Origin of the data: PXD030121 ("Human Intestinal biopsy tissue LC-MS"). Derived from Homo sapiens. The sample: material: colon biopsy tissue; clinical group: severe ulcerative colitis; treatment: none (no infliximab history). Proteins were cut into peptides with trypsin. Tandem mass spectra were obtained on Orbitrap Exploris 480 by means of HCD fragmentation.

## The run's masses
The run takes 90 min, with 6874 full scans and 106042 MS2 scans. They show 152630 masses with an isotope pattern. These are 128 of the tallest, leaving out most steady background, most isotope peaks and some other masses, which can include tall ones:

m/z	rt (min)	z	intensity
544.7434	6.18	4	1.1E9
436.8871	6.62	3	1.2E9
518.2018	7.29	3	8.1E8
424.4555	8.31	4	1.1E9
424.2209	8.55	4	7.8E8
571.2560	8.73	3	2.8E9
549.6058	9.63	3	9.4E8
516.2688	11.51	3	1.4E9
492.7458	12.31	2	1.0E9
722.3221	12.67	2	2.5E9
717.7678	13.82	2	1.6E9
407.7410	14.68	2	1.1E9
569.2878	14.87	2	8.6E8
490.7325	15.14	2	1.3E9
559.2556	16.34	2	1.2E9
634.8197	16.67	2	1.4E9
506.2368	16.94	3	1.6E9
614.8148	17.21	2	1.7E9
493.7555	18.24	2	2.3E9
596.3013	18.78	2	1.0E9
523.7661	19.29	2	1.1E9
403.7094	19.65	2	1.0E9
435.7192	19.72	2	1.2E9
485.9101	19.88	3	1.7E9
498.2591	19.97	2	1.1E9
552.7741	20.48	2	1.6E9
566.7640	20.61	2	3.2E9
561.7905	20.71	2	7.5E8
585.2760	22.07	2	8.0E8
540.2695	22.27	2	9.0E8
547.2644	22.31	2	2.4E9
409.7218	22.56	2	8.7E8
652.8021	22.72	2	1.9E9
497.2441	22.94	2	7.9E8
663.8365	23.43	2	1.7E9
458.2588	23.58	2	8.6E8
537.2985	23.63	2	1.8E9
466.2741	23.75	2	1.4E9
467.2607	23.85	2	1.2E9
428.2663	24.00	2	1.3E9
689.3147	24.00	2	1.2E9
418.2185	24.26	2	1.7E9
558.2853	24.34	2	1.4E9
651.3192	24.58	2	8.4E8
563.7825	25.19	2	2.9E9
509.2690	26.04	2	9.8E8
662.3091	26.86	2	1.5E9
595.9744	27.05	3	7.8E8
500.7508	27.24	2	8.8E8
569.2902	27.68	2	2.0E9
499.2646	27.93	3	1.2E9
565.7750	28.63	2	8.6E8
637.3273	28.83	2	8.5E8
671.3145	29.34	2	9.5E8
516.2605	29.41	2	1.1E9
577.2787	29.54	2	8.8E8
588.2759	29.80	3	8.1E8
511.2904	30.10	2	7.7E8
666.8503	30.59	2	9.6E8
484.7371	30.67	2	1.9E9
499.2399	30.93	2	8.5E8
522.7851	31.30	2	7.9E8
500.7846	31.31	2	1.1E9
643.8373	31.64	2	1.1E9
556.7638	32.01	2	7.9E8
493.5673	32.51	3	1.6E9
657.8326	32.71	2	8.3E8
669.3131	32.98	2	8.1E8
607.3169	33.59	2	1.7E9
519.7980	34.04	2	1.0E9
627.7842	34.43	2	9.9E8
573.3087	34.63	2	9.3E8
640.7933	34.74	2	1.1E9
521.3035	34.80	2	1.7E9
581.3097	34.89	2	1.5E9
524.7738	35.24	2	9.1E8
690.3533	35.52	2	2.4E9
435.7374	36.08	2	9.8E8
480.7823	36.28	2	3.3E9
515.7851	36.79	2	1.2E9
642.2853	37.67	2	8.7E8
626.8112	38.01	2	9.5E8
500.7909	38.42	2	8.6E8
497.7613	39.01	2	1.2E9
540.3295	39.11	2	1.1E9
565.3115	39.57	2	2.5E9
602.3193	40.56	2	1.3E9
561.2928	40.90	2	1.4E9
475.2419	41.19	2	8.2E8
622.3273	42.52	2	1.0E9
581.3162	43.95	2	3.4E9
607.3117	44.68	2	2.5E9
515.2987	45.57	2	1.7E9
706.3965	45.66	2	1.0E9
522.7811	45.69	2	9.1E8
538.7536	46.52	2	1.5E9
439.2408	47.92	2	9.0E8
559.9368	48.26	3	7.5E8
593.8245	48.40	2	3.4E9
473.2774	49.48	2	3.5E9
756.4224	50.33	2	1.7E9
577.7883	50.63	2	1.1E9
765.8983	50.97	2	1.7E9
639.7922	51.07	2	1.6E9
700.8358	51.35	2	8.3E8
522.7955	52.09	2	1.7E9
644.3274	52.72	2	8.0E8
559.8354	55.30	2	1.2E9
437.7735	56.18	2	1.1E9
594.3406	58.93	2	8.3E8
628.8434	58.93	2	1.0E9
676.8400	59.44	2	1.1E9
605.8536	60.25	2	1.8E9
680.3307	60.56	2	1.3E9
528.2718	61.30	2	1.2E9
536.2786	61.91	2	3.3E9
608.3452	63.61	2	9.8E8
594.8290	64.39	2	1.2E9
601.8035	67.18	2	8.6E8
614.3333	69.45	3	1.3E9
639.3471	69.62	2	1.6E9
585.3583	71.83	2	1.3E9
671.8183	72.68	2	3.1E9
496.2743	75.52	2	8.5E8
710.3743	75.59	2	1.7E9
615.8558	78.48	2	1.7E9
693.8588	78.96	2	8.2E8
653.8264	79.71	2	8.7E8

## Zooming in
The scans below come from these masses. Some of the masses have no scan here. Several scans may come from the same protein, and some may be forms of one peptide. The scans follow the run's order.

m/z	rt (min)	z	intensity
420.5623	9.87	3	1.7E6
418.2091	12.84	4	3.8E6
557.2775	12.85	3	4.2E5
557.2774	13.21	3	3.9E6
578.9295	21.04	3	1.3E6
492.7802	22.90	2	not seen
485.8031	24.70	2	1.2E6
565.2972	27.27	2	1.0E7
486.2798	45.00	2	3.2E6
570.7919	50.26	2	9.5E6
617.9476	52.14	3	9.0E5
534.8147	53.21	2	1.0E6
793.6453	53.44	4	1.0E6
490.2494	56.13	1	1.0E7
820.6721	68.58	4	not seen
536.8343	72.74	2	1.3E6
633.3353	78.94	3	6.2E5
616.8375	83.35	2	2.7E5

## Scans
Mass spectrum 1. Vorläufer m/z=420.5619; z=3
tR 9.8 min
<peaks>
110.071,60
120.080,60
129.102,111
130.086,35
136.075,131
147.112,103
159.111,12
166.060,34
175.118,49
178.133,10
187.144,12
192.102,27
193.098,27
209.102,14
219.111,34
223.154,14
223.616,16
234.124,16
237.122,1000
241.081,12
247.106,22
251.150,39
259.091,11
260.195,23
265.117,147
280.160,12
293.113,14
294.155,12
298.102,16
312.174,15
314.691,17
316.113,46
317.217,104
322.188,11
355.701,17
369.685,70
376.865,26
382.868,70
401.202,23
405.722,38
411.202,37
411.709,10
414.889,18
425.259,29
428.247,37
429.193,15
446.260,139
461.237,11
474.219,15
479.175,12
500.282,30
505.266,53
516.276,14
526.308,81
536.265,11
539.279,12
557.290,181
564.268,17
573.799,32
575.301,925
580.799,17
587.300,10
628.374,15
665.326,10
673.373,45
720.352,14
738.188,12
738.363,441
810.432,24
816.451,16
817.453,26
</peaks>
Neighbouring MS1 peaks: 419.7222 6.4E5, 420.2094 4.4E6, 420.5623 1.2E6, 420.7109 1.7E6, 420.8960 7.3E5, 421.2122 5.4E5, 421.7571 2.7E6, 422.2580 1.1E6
Ions assigned: {"y1": 175.118, "y2": 312.174, "y3": 425.259, "y4": 526.308, "y5": 673.373, "y6": 810.432, "y6++": 405.722, "y8++": 505.266, "y9++": 573.799, "y9+++": 382.868, "b2": 251.150, "b3": 322.188, "b5": 587.300, "b5++": 294.155, "y7-NH3++": 461.237, "a2": 223.154, "parent-NH3+++": 414.889, "imm H": 110.071, "imm F": 120.080}
Interpretation: LHAQHFTLHR
Confidence: strong, 90%
Probable second peptide in the scan: TYEEGLK, charge 2, m/z 420.21; its peaks: y1 147.112, y2 260.195, b2 265.117, y3 317.217, y4 446.260, y5 575.301, y6 738.363

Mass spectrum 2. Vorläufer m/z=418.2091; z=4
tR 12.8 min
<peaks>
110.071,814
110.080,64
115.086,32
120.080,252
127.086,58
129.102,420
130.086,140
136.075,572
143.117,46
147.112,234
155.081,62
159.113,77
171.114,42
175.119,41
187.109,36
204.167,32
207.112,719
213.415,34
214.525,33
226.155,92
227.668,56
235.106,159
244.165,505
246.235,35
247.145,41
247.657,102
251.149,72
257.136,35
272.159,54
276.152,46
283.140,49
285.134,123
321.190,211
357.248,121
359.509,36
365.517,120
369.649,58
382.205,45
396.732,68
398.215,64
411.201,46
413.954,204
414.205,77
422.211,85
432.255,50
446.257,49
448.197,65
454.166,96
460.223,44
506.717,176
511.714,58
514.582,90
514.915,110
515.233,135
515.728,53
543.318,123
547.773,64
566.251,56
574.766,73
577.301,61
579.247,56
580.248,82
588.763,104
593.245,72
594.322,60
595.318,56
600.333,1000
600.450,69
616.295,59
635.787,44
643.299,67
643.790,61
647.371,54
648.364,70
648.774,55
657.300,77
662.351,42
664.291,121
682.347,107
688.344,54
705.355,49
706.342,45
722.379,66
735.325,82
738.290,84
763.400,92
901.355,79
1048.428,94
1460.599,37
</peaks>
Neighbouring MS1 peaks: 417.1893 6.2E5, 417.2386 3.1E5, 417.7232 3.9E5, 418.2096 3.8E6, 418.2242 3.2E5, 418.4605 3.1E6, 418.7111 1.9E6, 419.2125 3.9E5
Ions assigned: {"y1": 147.112, "y2": 244.165, "y3": 357.248, "y4++": 247.657, "y5++": 321.190, "y9++": 547.773, "y9+++": 365.517, "y10++": 616.295, "y10+++": 411.201, "y11+++": 460.223, "y12+++": 514.582, "b6++": 414.205, "b8++": 515.233, "b9++": 588.763, "b10++": 657.300, "y1-H2O": 129.102, "y1-NH3": 130.086, "y2-H2O": 226.155, "b3-NH3": 422.211, "b8-NH3++": 506.717, "b9-NH3++": 580.248, "b10-NH3++": 648.774, "parent-NH3++++": 413.954, "internal HI": 251.149, "internal FH": 285.134, "internal FHI": 398.215, "internal YFH": 448.197, "internal HNSD": 454.166, "imm H": 110.071, "imm F": 120.080, "imm Y": 136.075, "y12+++ 13C": 514.915}
Interpretation: KYFHHNSDFHIPK
Confidence: very strong, 99%

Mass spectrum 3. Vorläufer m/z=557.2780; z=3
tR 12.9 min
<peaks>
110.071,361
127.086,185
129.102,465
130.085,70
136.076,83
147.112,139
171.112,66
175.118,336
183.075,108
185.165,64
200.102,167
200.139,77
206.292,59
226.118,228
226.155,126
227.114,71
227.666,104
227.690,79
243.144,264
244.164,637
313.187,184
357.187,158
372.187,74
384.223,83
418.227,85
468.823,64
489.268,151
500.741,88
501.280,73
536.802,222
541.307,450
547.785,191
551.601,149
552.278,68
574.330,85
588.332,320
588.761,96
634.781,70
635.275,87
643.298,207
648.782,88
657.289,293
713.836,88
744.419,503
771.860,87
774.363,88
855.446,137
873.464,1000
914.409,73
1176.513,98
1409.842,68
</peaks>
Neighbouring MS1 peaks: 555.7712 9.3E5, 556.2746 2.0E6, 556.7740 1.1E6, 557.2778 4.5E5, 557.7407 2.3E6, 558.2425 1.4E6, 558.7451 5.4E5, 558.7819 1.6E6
The same neutral mass as scan 2, at another charge and at about the same time. Shared peaks include that scan's b9++, b10++, y1 and y2.
Ions assigned: {"y1": 147.112, "y2": 244.164, "b7": 914.409, "b9": 1176.513, "b9++": 588.761, "b10++": 657.289, "b11++": 713.836, "y1-H2O": 129.102, "y1-NH3": 130.085, "y2-H2O": 226.155, "b10-NH3++": 648.782, "parent-NH3+++": 551.601, "imm H": 110.071, "imm Y": 136.076}
Interpretation: KYFHHNSDFHIPK
Confidence: very strong, 99%

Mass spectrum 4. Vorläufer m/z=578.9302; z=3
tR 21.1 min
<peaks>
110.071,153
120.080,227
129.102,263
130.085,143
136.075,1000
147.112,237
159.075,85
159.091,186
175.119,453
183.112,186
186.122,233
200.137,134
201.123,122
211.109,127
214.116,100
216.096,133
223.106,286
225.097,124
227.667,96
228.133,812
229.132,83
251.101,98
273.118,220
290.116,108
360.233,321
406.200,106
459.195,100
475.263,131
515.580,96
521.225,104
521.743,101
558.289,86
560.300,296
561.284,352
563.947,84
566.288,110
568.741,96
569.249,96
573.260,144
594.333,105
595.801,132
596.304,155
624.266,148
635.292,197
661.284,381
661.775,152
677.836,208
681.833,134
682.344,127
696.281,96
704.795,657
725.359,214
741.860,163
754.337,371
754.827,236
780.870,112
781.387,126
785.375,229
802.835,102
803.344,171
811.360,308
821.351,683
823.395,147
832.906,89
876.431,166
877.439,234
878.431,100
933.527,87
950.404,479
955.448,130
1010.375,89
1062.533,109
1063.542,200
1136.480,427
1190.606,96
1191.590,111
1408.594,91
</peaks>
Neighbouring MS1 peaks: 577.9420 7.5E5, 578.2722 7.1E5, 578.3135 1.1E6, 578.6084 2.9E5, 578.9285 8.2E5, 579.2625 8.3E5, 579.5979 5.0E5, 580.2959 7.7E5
Ions assigned: {"y1": 175.119, "y3": 360.233, "y4": 475.263, "y5": 635.292, "y7": 821.351, "y8": 950.404, "y9": 1136.480, "y9++": 568.741, "y11++": 661.284, "y12": 1408.594, "y12++": 704.795, "y13++": 754.337, "y14++": 811.360, "b2": 228.133, "y7-H2O": 803.344, "y10-NH3++": 624.266, "y12-NH3++": 696.281, "y14-NH3++": 802.835, "b2-NH3": 211.109, "a2": 200.137, "parent-NH3+++": 573.260, "internal GK": 186.122, "internal SGQ": 273.118, "internal SGQW": 459.195, "imm W": 159.091}
Interpretation: INVSGQWEGEC[Carbamidomethyl]N[Deamidated]GKR
Confidence: very strong, 99%

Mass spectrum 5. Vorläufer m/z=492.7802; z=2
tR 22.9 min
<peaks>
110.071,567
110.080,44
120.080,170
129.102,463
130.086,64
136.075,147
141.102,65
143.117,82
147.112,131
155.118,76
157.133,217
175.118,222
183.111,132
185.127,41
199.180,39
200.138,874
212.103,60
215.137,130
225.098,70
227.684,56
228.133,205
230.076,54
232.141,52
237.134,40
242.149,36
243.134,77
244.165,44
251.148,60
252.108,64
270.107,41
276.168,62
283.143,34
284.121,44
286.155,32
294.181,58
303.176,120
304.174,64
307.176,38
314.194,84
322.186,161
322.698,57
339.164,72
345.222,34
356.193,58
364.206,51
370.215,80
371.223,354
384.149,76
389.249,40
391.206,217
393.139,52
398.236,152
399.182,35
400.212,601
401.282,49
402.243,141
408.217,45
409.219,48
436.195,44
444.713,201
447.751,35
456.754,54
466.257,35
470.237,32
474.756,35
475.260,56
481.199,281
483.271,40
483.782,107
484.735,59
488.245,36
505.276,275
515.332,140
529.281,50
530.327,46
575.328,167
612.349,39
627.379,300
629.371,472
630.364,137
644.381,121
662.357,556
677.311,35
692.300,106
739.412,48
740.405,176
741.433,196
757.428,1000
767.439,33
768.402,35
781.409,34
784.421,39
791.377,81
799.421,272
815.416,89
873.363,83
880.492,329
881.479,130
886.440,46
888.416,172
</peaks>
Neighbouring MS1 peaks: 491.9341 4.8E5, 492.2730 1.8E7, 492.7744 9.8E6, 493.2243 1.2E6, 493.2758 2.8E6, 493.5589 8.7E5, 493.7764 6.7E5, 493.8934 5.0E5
Ions assigned: {"y1": 175.118, "y2": 303.176, "y3": 402.243, "y4": 515.332, "y5": 629.371, "y6": 757.428, "b2": 228.133, "b3": 356.193, "b4": 470.237, "y2-NH3": 286.155, "y5-NH3": 612.349, "y6-NH3": 740.405, "b3-NH3": 339.164, "a2": 200.138, "parent-H2O++": 483.782}
Interpretation: NIQNLVQR
Confidence: very strong, 99%
Probable second peptide in the scan: AIHSWLTR, charge 2, m/z 492.27; its peaks: b2 185.127, y2 276.168, b3 322.186, y3 389.249, b4 409.219, y4 575.328, y5 662.357, y6 799.421

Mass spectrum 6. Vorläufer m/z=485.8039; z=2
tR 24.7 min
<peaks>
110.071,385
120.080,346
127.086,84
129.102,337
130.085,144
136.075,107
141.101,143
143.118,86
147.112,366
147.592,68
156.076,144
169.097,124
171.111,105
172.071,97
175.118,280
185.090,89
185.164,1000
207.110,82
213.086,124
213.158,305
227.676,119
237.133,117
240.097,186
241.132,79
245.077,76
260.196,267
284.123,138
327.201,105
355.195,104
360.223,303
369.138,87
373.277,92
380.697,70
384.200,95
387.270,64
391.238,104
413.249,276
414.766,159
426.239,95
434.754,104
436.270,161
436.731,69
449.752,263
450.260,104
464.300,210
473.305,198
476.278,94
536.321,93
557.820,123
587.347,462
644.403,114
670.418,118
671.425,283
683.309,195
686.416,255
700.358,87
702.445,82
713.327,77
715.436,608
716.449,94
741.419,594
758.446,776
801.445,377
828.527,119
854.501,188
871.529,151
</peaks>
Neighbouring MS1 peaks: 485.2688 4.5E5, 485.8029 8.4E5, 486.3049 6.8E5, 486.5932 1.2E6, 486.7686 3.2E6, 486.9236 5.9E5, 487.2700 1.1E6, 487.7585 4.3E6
Ions assigned: {"y1": 147.112, "y4": 360.223, "y5": 473.305, "y6": 644.403, "y7": 758.446, "y8": 871.529, "y8++": 436.270, "b2": 213.158, "b3": 327.201, "y1-H2O": 129.102, "y1-NH3": 130.085, "y7-NH3": 741.419, "y8-NH3": 854.501, "a2": 185.164}
Interpretation: VLNK[Carbamyl]LGGVK
Confidence: strong, 90%

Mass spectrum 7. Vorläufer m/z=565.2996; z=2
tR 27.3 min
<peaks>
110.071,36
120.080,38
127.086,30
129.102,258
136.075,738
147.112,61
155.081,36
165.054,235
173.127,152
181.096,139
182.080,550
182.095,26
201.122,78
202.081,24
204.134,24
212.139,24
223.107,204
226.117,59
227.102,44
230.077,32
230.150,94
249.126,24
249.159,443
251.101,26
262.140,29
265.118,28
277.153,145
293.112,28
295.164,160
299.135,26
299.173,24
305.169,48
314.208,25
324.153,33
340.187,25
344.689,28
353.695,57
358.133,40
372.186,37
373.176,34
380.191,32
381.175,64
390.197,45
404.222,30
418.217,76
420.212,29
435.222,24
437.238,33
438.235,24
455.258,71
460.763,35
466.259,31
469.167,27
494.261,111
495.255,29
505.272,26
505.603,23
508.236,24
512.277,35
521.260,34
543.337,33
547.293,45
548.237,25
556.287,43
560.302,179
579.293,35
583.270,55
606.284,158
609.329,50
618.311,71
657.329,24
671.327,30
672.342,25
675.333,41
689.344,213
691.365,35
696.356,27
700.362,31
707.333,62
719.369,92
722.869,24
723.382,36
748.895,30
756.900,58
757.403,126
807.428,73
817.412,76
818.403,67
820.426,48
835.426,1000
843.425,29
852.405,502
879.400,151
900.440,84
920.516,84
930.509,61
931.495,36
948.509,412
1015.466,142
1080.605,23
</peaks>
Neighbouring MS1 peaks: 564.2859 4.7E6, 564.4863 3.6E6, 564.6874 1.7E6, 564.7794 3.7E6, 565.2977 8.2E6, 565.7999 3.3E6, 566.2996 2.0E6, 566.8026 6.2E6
Ions assigned: {"y1": 182.080, "y2": 295.164, "y4": 521.260, "y5": 618.311, "y6": 675.333, "y8": 900.440, "b2": 230.150, "b4": 455.258, "b5": 512.277, "b6": 609.329, "b6++": 305.169, "b7++": 353.695, "b8": 835.426, "b8++": 418.217, "b9": 948.509, "y2-H2O": 277.153, "b2-H2O": 212.139, "b4-NH3": 438.235, "b5-NH3": 495.255, "b7-H2O++": 344.689, "b8-H2O": 817.412, "b8-NH3": 818.403, "b9-H2O": 930.509, "b9-NH3": 931.495, "a8": 807.428, "a9": 920.516, "parent-H2O++": 556.287, "internal GP-CO": 127.086, "internal GP": 155.081, "internal PQ": 226.117, "internal PE": 227.102, "internal PPE": 324.153, "internal PEI": 340.187, "internal PQGP": 380.191, "internal GPPE": 381.175, "internal PPEI": 437.238, "internal PQGPPE": 606.284, "imm Y": 136.075}
Interpretation: KTPQGPPEIY
Confidence: strong, 90%

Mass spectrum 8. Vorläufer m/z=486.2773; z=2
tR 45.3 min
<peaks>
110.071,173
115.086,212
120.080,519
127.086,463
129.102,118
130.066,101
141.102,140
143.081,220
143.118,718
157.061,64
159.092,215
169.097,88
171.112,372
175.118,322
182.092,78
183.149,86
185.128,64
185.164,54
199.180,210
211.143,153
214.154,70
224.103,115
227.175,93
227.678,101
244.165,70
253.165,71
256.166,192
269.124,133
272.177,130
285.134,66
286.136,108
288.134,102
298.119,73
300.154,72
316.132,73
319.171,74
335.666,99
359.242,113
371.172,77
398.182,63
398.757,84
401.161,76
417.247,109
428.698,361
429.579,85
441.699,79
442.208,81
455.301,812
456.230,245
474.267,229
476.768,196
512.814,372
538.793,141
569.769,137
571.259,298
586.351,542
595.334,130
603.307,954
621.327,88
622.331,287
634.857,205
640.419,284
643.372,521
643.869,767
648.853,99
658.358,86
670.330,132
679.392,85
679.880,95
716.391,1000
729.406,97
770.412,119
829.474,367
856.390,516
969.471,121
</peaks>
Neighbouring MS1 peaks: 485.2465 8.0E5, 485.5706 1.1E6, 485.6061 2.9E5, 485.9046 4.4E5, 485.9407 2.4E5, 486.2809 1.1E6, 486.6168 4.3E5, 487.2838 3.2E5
Ions assigned: {"y1": 175.118, "y3": 359.242, "y4": 474.267, "y5": 603.307, "y6": 716.391, "y7": 829.474, "b2": 143.081, "b3": 256.166, "a2": 115.086, "internal DAL": 300.154}
Interpretation: AALLEDALR
Confidence: very strong, 99%

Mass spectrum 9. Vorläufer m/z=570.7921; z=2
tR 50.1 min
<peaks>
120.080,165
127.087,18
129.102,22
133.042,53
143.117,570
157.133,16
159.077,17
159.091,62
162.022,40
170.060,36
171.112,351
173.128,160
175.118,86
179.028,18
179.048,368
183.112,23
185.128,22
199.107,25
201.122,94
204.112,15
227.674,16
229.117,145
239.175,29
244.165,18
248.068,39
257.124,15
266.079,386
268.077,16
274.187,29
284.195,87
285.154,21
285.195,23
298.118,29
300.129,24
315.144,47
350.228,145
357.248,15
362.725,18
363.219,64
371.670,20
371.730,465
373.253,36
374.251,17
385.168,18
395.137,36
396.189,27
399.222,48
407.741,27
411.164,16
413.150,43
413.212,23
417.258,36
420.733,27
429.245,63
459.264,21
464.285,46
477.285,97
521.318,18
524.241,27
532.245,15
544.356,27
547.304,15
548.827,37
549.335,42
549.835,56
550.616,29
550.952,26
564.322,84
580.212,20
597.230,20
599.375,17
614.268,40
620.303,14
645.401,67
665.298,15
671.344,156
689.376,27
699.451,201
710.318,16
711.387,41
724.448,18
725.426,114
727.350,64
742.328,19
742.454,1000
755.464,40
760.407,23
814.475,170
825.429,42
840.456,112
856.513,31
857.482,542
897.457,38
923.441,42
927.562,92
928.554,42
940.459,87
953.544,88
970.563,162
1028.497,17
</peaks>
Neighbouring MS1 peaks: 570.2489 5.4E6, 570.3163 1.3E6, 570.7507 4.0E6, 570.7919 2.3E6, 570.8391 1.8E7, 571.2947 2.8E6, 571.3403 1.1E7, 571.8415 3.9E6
Ions assigned: {"y1": 175.118, "y3": 417.258, "y4": 564.322, "y5": 711.387, "y6": 825.429, "y6++": 413.212, "y7": 940.459, "b2": 201.122, "y4-NH3": 547.304, "y7-NH3": 923.441, "b2-H2O": 183.112, "a2": 173.128, "imm F": 120.080}
Interpretation: SLDNFFAK[Carbamyl]R
Confidence: weak, 40%

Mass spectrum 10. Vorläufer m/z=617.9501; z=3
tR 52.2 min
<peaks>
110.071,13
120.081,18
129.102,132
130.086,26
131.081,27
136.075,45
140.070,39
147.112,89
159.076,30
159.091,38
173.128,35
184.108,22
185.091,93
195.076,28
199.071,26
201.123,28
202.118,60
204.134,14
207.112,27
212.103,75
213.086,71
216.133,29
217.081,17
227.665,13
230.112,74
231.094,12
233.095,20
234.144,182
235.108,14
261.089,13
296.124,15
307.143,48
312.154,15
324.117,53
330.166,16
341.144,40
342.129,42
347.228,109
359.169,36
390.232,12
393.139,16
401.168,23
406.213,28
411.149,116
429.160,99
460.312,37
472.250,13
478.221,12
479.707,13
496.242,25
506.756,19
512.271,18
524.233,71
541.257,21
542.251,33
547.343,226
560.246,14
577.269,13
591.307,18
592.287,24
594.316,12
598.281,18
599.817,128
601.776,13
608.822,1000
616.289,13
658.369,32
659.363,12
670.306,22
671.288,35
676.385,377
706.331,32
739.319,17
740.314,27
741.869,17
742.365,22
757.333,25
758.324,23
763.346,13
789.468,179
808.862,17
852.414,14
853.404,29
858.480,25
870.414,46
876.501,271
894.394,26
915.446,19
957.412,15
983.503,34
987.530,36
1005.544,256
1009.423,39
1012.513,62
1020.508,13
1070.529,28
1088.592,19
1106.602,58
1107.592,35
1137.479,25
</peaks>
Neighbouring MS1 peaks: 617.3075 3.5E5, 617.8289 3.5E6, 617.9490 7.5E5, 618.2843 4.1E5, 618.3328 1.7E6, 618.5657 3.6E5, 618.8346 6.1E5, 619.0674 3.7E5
Ions assigned: {"y1": 147.112, "y2": 307.143, "y3": 406.213, "y4": 592.287, "y5": 706.331, "y7": 894.394, "y8": 1009.423, "y9": 1137.479, "y13++": 740.314, "b2": 159.076, "b7": 616.289, "y1-H2O": 129.102, "y1-NH3": 130.086, "b6-H2O": 541.257, "b7-H2O": 598.281, "a2": 131.081, "imm W": 159.091}
Interpretation: SALTGEGVQDGMNWVC[Carbamidomethyl]K
Confidence: strong, 90%

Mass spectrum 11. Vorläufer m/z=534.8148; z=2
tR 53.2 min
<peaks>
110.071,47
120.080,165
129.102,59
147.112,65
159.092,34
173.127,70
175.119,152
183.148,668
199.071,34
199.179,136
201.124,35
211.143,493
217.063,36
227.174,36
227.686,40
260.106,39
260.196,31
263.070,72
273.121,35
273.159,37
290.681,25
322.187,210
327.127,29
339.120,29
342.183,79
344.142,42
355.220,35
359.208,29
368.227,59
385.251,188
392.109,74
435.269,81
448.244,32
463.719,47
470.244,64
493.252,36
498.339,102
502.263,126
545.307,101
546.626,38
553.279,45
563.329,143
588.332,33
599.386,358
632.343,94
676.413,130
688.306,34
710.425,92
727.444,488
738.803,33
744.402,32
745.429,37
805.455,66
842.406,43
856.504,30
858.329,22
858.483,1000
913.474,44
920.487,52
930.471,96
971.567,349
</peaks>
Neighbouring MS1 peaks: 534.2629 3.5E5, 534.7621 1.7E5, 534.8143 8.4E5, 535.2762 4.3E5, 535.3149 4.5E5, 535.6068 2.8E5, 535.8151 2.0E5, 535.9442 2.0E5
Ions assigned: {"y1": 175.119, "y3": 385.251, "y4": 498.339, "y5": 599.386, "y6": 727.444, "y7": 858.483, "y8": 971.567, "b2": 211.143, "b3": 342.183, "b4": 470.244, "y3-NH3": 368.227, "y6-H2O++": 355.220, "b5-H2O": 553.279, "a2": 183.148, "internal MQ": 260.106}
Interpretation: PLMQTLPLR
Confidence: very strong, 99%

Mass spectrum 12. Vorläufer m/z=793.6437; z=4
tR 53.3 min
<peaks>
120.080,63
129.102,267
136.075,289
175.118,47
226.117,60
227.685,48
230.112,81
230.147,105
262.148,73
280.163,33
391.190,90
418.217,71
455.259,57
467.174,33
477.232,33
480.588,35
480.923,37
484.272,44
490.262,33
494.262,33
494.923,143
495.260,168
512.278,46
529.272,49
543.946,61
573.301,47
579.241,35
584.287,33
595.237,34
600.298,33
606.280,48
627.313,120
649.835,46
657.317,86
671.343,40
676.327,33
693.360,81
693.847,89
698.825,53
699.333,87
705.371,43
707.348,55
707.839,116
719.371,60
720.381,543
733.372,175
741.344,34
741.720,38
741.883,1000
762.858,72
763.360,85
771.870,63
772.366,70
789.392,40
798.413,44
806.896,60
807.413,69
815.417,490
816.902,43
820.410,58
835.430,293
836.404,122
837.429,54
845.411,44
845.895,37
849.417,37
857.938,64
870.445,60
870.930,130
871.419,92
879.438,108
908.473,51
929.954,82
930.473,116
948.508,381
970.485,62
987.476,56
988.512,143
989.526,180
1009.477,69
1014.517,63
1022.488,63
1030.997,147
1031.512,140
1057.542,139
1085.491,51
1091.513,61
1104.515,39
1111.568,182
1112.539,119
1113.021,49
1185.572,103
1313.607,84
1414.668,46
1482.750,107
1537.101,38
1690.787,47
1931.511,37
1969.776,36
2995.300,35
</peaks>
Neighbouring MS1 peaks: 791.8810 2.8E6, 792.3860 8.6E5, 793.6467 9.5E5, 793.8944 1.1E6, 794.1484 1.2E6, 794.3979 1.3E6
Against scan 7, this peptide measures about 2041.96 Da heavier. The peaks in common include scan 7's b2, b4, b5, b8, b8++ and b9.
Ions assigned: {"y1": 175.118, "y2": 262.148, "y3": 391.190, "y4": 490.262, "y5": 627.313, "y6": 798.413, "y8": 970.485, "y9": 1057.542, "y9++": 529.272, "y10": 1185.572, "y11++": 649.835, "y12++": 693.360, "y13": 1482.750, "y13++": 741.883, "y13+++": 494.923, "y14++": 815.417, "y14+++": 543.946, "y15++": 879.438, "y16++": 929.954, "y17++": 987.476, "y18++": 1030.997, "y19++": 1112.539, "b2": 230.147, "b4": 455.259, "b5": 512.278, "b8": 835.430, "b8++": 418.217, "b9": 948.508, "b10": 1111.568, "b12": 1313.607, "b12++": 657.317, "b13": 1414.668, "b13++": 707.839, "b14++": 771.870, "b15++": 845.411, "y8-NH3++": 477.232, "y10-H2O++": 584.287, "y13-NH3++": 733.372, "y14-NH3++": 806.896, "y15-H2O++": 870.445, "y15-NH3++": 870.930, "y18-NH3++": 1022.488, "b5-H2O": 494.262, "b5-NH3": 495.260, "b13-H2O++": 698.825, "b13-NH3++": 699.333, "b14-H2O++": 762.858, "b14-NH3++": 763.360, "b15-H2O++": 836.404, "parent-NH3++++": 789.392, "internal PQ": 226.117, "internal TQ": 230.112, "internal YSDT": 467.174, "internal PPEIY": 600.298, "internal PQGPPE": 606.280, "imm F": 120.080, "imm Y": 136.075, "b14++ 13C": 772.366}
Interpretation: KTPQGPPEIYSDTQFPSLQSTAK[Carbamyl]HVESR
Confidence: strong, 90%

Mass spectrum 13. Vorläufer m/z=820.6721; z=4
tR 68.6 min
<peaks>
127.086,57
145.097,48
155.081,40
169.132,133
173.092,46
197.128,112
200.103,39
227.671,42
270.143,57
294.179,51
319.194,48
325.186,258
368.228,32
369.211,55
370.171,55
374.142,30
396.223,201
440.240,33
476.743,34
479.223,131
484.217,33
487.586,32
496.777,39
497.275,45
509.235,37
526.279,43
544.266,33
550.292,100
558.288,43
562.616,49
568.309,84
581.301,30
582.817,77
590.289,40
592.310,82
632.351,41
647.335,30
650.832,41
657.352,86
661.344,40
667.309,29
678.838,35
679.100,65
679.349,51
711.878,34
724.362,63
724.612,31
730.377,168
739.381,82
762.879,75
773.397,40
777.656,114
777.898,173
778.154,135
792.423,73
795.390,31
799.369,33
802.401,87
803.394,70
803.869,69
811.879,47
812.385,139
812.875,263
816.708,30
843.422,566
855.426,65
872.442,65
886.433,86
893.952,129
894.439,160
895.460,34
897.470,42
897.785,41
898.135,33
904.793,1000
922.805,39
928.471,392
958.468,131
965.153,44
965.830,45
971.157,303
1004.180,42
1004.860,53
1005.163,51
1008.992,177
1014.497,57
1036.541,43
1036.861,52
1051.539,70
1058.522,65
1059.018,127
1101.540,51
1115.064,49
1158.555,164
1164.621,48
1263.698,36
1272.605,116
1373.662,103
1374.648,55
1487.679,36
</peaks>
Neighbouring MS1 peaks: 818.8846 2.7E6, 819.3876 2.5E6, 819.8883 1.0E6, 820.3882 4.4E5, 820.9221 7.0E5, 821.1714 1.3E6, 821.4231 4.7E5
Ions assigned: no ion series assigned
Interpretation: no reliable match

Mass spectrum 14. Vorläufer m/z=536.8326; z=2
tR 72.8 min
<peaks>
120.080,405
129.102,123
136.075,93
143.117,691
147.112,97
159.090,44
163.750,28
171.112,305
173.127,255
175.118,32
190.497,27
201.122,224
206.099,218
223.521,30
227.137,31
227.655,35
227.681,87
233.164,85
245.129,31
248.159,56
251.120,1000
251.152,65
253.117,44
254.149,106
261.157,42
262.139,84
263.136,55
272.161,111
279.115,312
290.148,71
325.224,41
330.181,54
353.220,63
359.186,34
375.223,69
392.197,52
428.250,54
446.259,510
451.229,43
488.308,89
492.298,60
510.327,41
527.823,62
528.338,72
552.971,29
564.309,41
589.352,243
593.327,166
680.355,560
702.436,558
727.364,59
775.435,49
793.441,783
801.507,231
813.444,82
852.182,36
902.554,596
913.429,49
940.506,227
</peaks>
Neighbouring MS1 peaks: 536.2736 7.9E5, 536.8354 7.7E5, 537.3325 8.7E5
Ions assigned: {"y1": 147.112, "y2": 262.139, "y3": 375.223, "y4": 488.308, "y5": 589.352, "y6": 702.436, "y7": 801.507, "y8": 902.554, "b2": 171.112, "b3": 272.161, "y1-H2O": 129.102, "b3-H2O": 254.149, "b4-H2O": 353.220, "a2": 143.117, "parent-H2O++": 527.823}
Interpretation: AVTVLTLLDK
Confidence: very strong, 99%

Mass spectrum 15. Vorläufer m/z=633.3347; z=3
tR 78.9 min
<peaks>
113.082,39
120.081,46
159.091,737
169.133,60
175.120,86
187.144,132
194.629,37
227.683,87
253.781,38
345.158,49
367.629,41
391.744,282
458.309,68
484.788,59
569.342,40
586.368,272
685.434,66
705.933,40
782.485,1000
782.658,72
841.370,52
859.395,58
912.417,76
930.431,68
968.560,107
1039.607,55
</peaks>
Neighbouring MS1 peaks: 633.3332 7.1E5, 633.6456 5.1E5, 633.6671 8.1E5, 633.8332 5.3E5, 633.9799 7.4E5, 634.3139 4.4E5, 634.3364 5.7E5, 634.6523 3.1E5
Ions assigned: {"y1": 175.120, "y4": 458.309, "y5": 586.368, "y6": 685.434, "y7": 782.485, "y7++": 391.744, "y8": 968.560, "y8++": 484.788, "y9": 1039.607, "b9": 859.395, "b10": 930.431, "y5-NH3": 569.342, "b10-H2O": 912.417, "a2": 187.144, "internal IC[Carbamidomethyl]A": 345.158, "imm W": 159.091}
Interpretation: TIC[Carbamidomethyl]ALGDGAAWPVQGLIR
Confidence: strong, 90%

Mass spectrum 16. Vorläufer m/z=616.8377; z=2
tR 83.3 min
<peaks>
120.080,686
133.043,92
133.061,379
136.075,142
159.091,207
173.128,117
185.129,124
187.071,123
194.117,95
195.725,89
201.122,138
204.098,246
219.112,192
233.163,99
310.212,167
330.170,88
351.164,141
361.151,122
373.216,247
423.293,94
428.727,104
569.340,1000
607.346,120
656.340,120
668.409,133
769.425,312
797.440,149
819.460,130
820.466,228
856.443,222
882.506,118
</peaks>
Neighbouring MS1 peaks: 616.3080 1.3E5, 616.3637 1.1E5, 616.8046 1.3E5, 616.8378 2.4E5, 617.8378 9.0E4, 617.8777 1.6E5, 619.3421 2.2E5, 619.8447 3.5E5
Ions assigned: {"y1": 133.061, "y2": 204.098, "y3": 351.164, "b2": 201.122, "b3": 361.151, "b6": 656.340, "b7": 769.425, "b8": 882.506, "y2-NH3": 187.071, "a2": 173.128, "internal FA": 219.112, "internal PVL": 310.212, "internal PVLI": 423.293, "imm F": 120.080, "imm C(cam)": 133.043}
Interpretation: LSC[Carbamidomethyl]VPVLIFAN
Confidence: very strong, 99%

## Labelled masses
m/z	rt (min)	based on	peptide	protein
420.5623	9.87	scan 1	LHAQHFTLHR	MMRN2
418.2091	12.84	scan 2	KYFHHNSDFHIPK	FCGR3B
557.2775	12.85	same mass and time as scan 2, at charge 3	KYFHHNSDFHIPK	FCGR3B
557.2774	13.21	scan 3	KYFHHNSDFHIPK	FCGR3B
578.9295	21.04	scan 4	INVSGQWEGEC[Carbamidomethyl]N[Deamidated]GKR	CRK
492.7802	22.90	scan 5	NIQNLVQR	CIAO3
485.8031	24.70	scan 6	VLNK[Carbamyl]LGGVK	ATOX1
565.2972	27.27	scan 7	KTPQGPPEIY	CDV3
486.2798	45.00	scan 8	AALLEDALR	MMRN2
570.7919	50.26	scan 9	SLDNFFAK[Carbamyl]R (only a guess)	CDV3, if the peptide is right
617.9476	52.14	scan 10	SALTGEGVQDGMNWVC[Carbamidomethyl]K	ARL3
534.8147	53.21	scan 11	PLMQTLPLR	EML1
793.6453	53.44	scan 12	KTPQGPPEIYSDTQFPSLQSTAK[Carbamyl]HVESR	CDV3
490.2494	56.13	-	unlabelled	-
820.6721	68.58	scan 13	unlabelled	-
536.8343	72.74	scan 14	AVTVLTLLDK	CAVIN2
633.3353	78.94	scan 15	TIC[Carbamidomethyl]ALGDGAAWPVQGLIR	NDUFV1
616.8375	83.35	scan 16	LSC[Carbamidomethyl]VPVLIFAN	ARL3

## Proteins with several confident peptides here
- Scans 1 and 8: 2 peptides of Multimerin-2 (MMRN2, Q9H8L6). These scans cover residues 315-324 and 597-605 of its 949 residues.
- Scans 7 and 12: 2 peptides of Protein CDV3 homolog (CDV3, Q9UKY7). These scans cover residues 181-208 of its 258 residues. Scan 9 may belong here too.
- Scans 10 and 16: 2 peptides of ADP-ribosylation factor-like protein 3 (ARL3, P36405). These scans cover residues 116-126 and 159-175 of its 182 residues.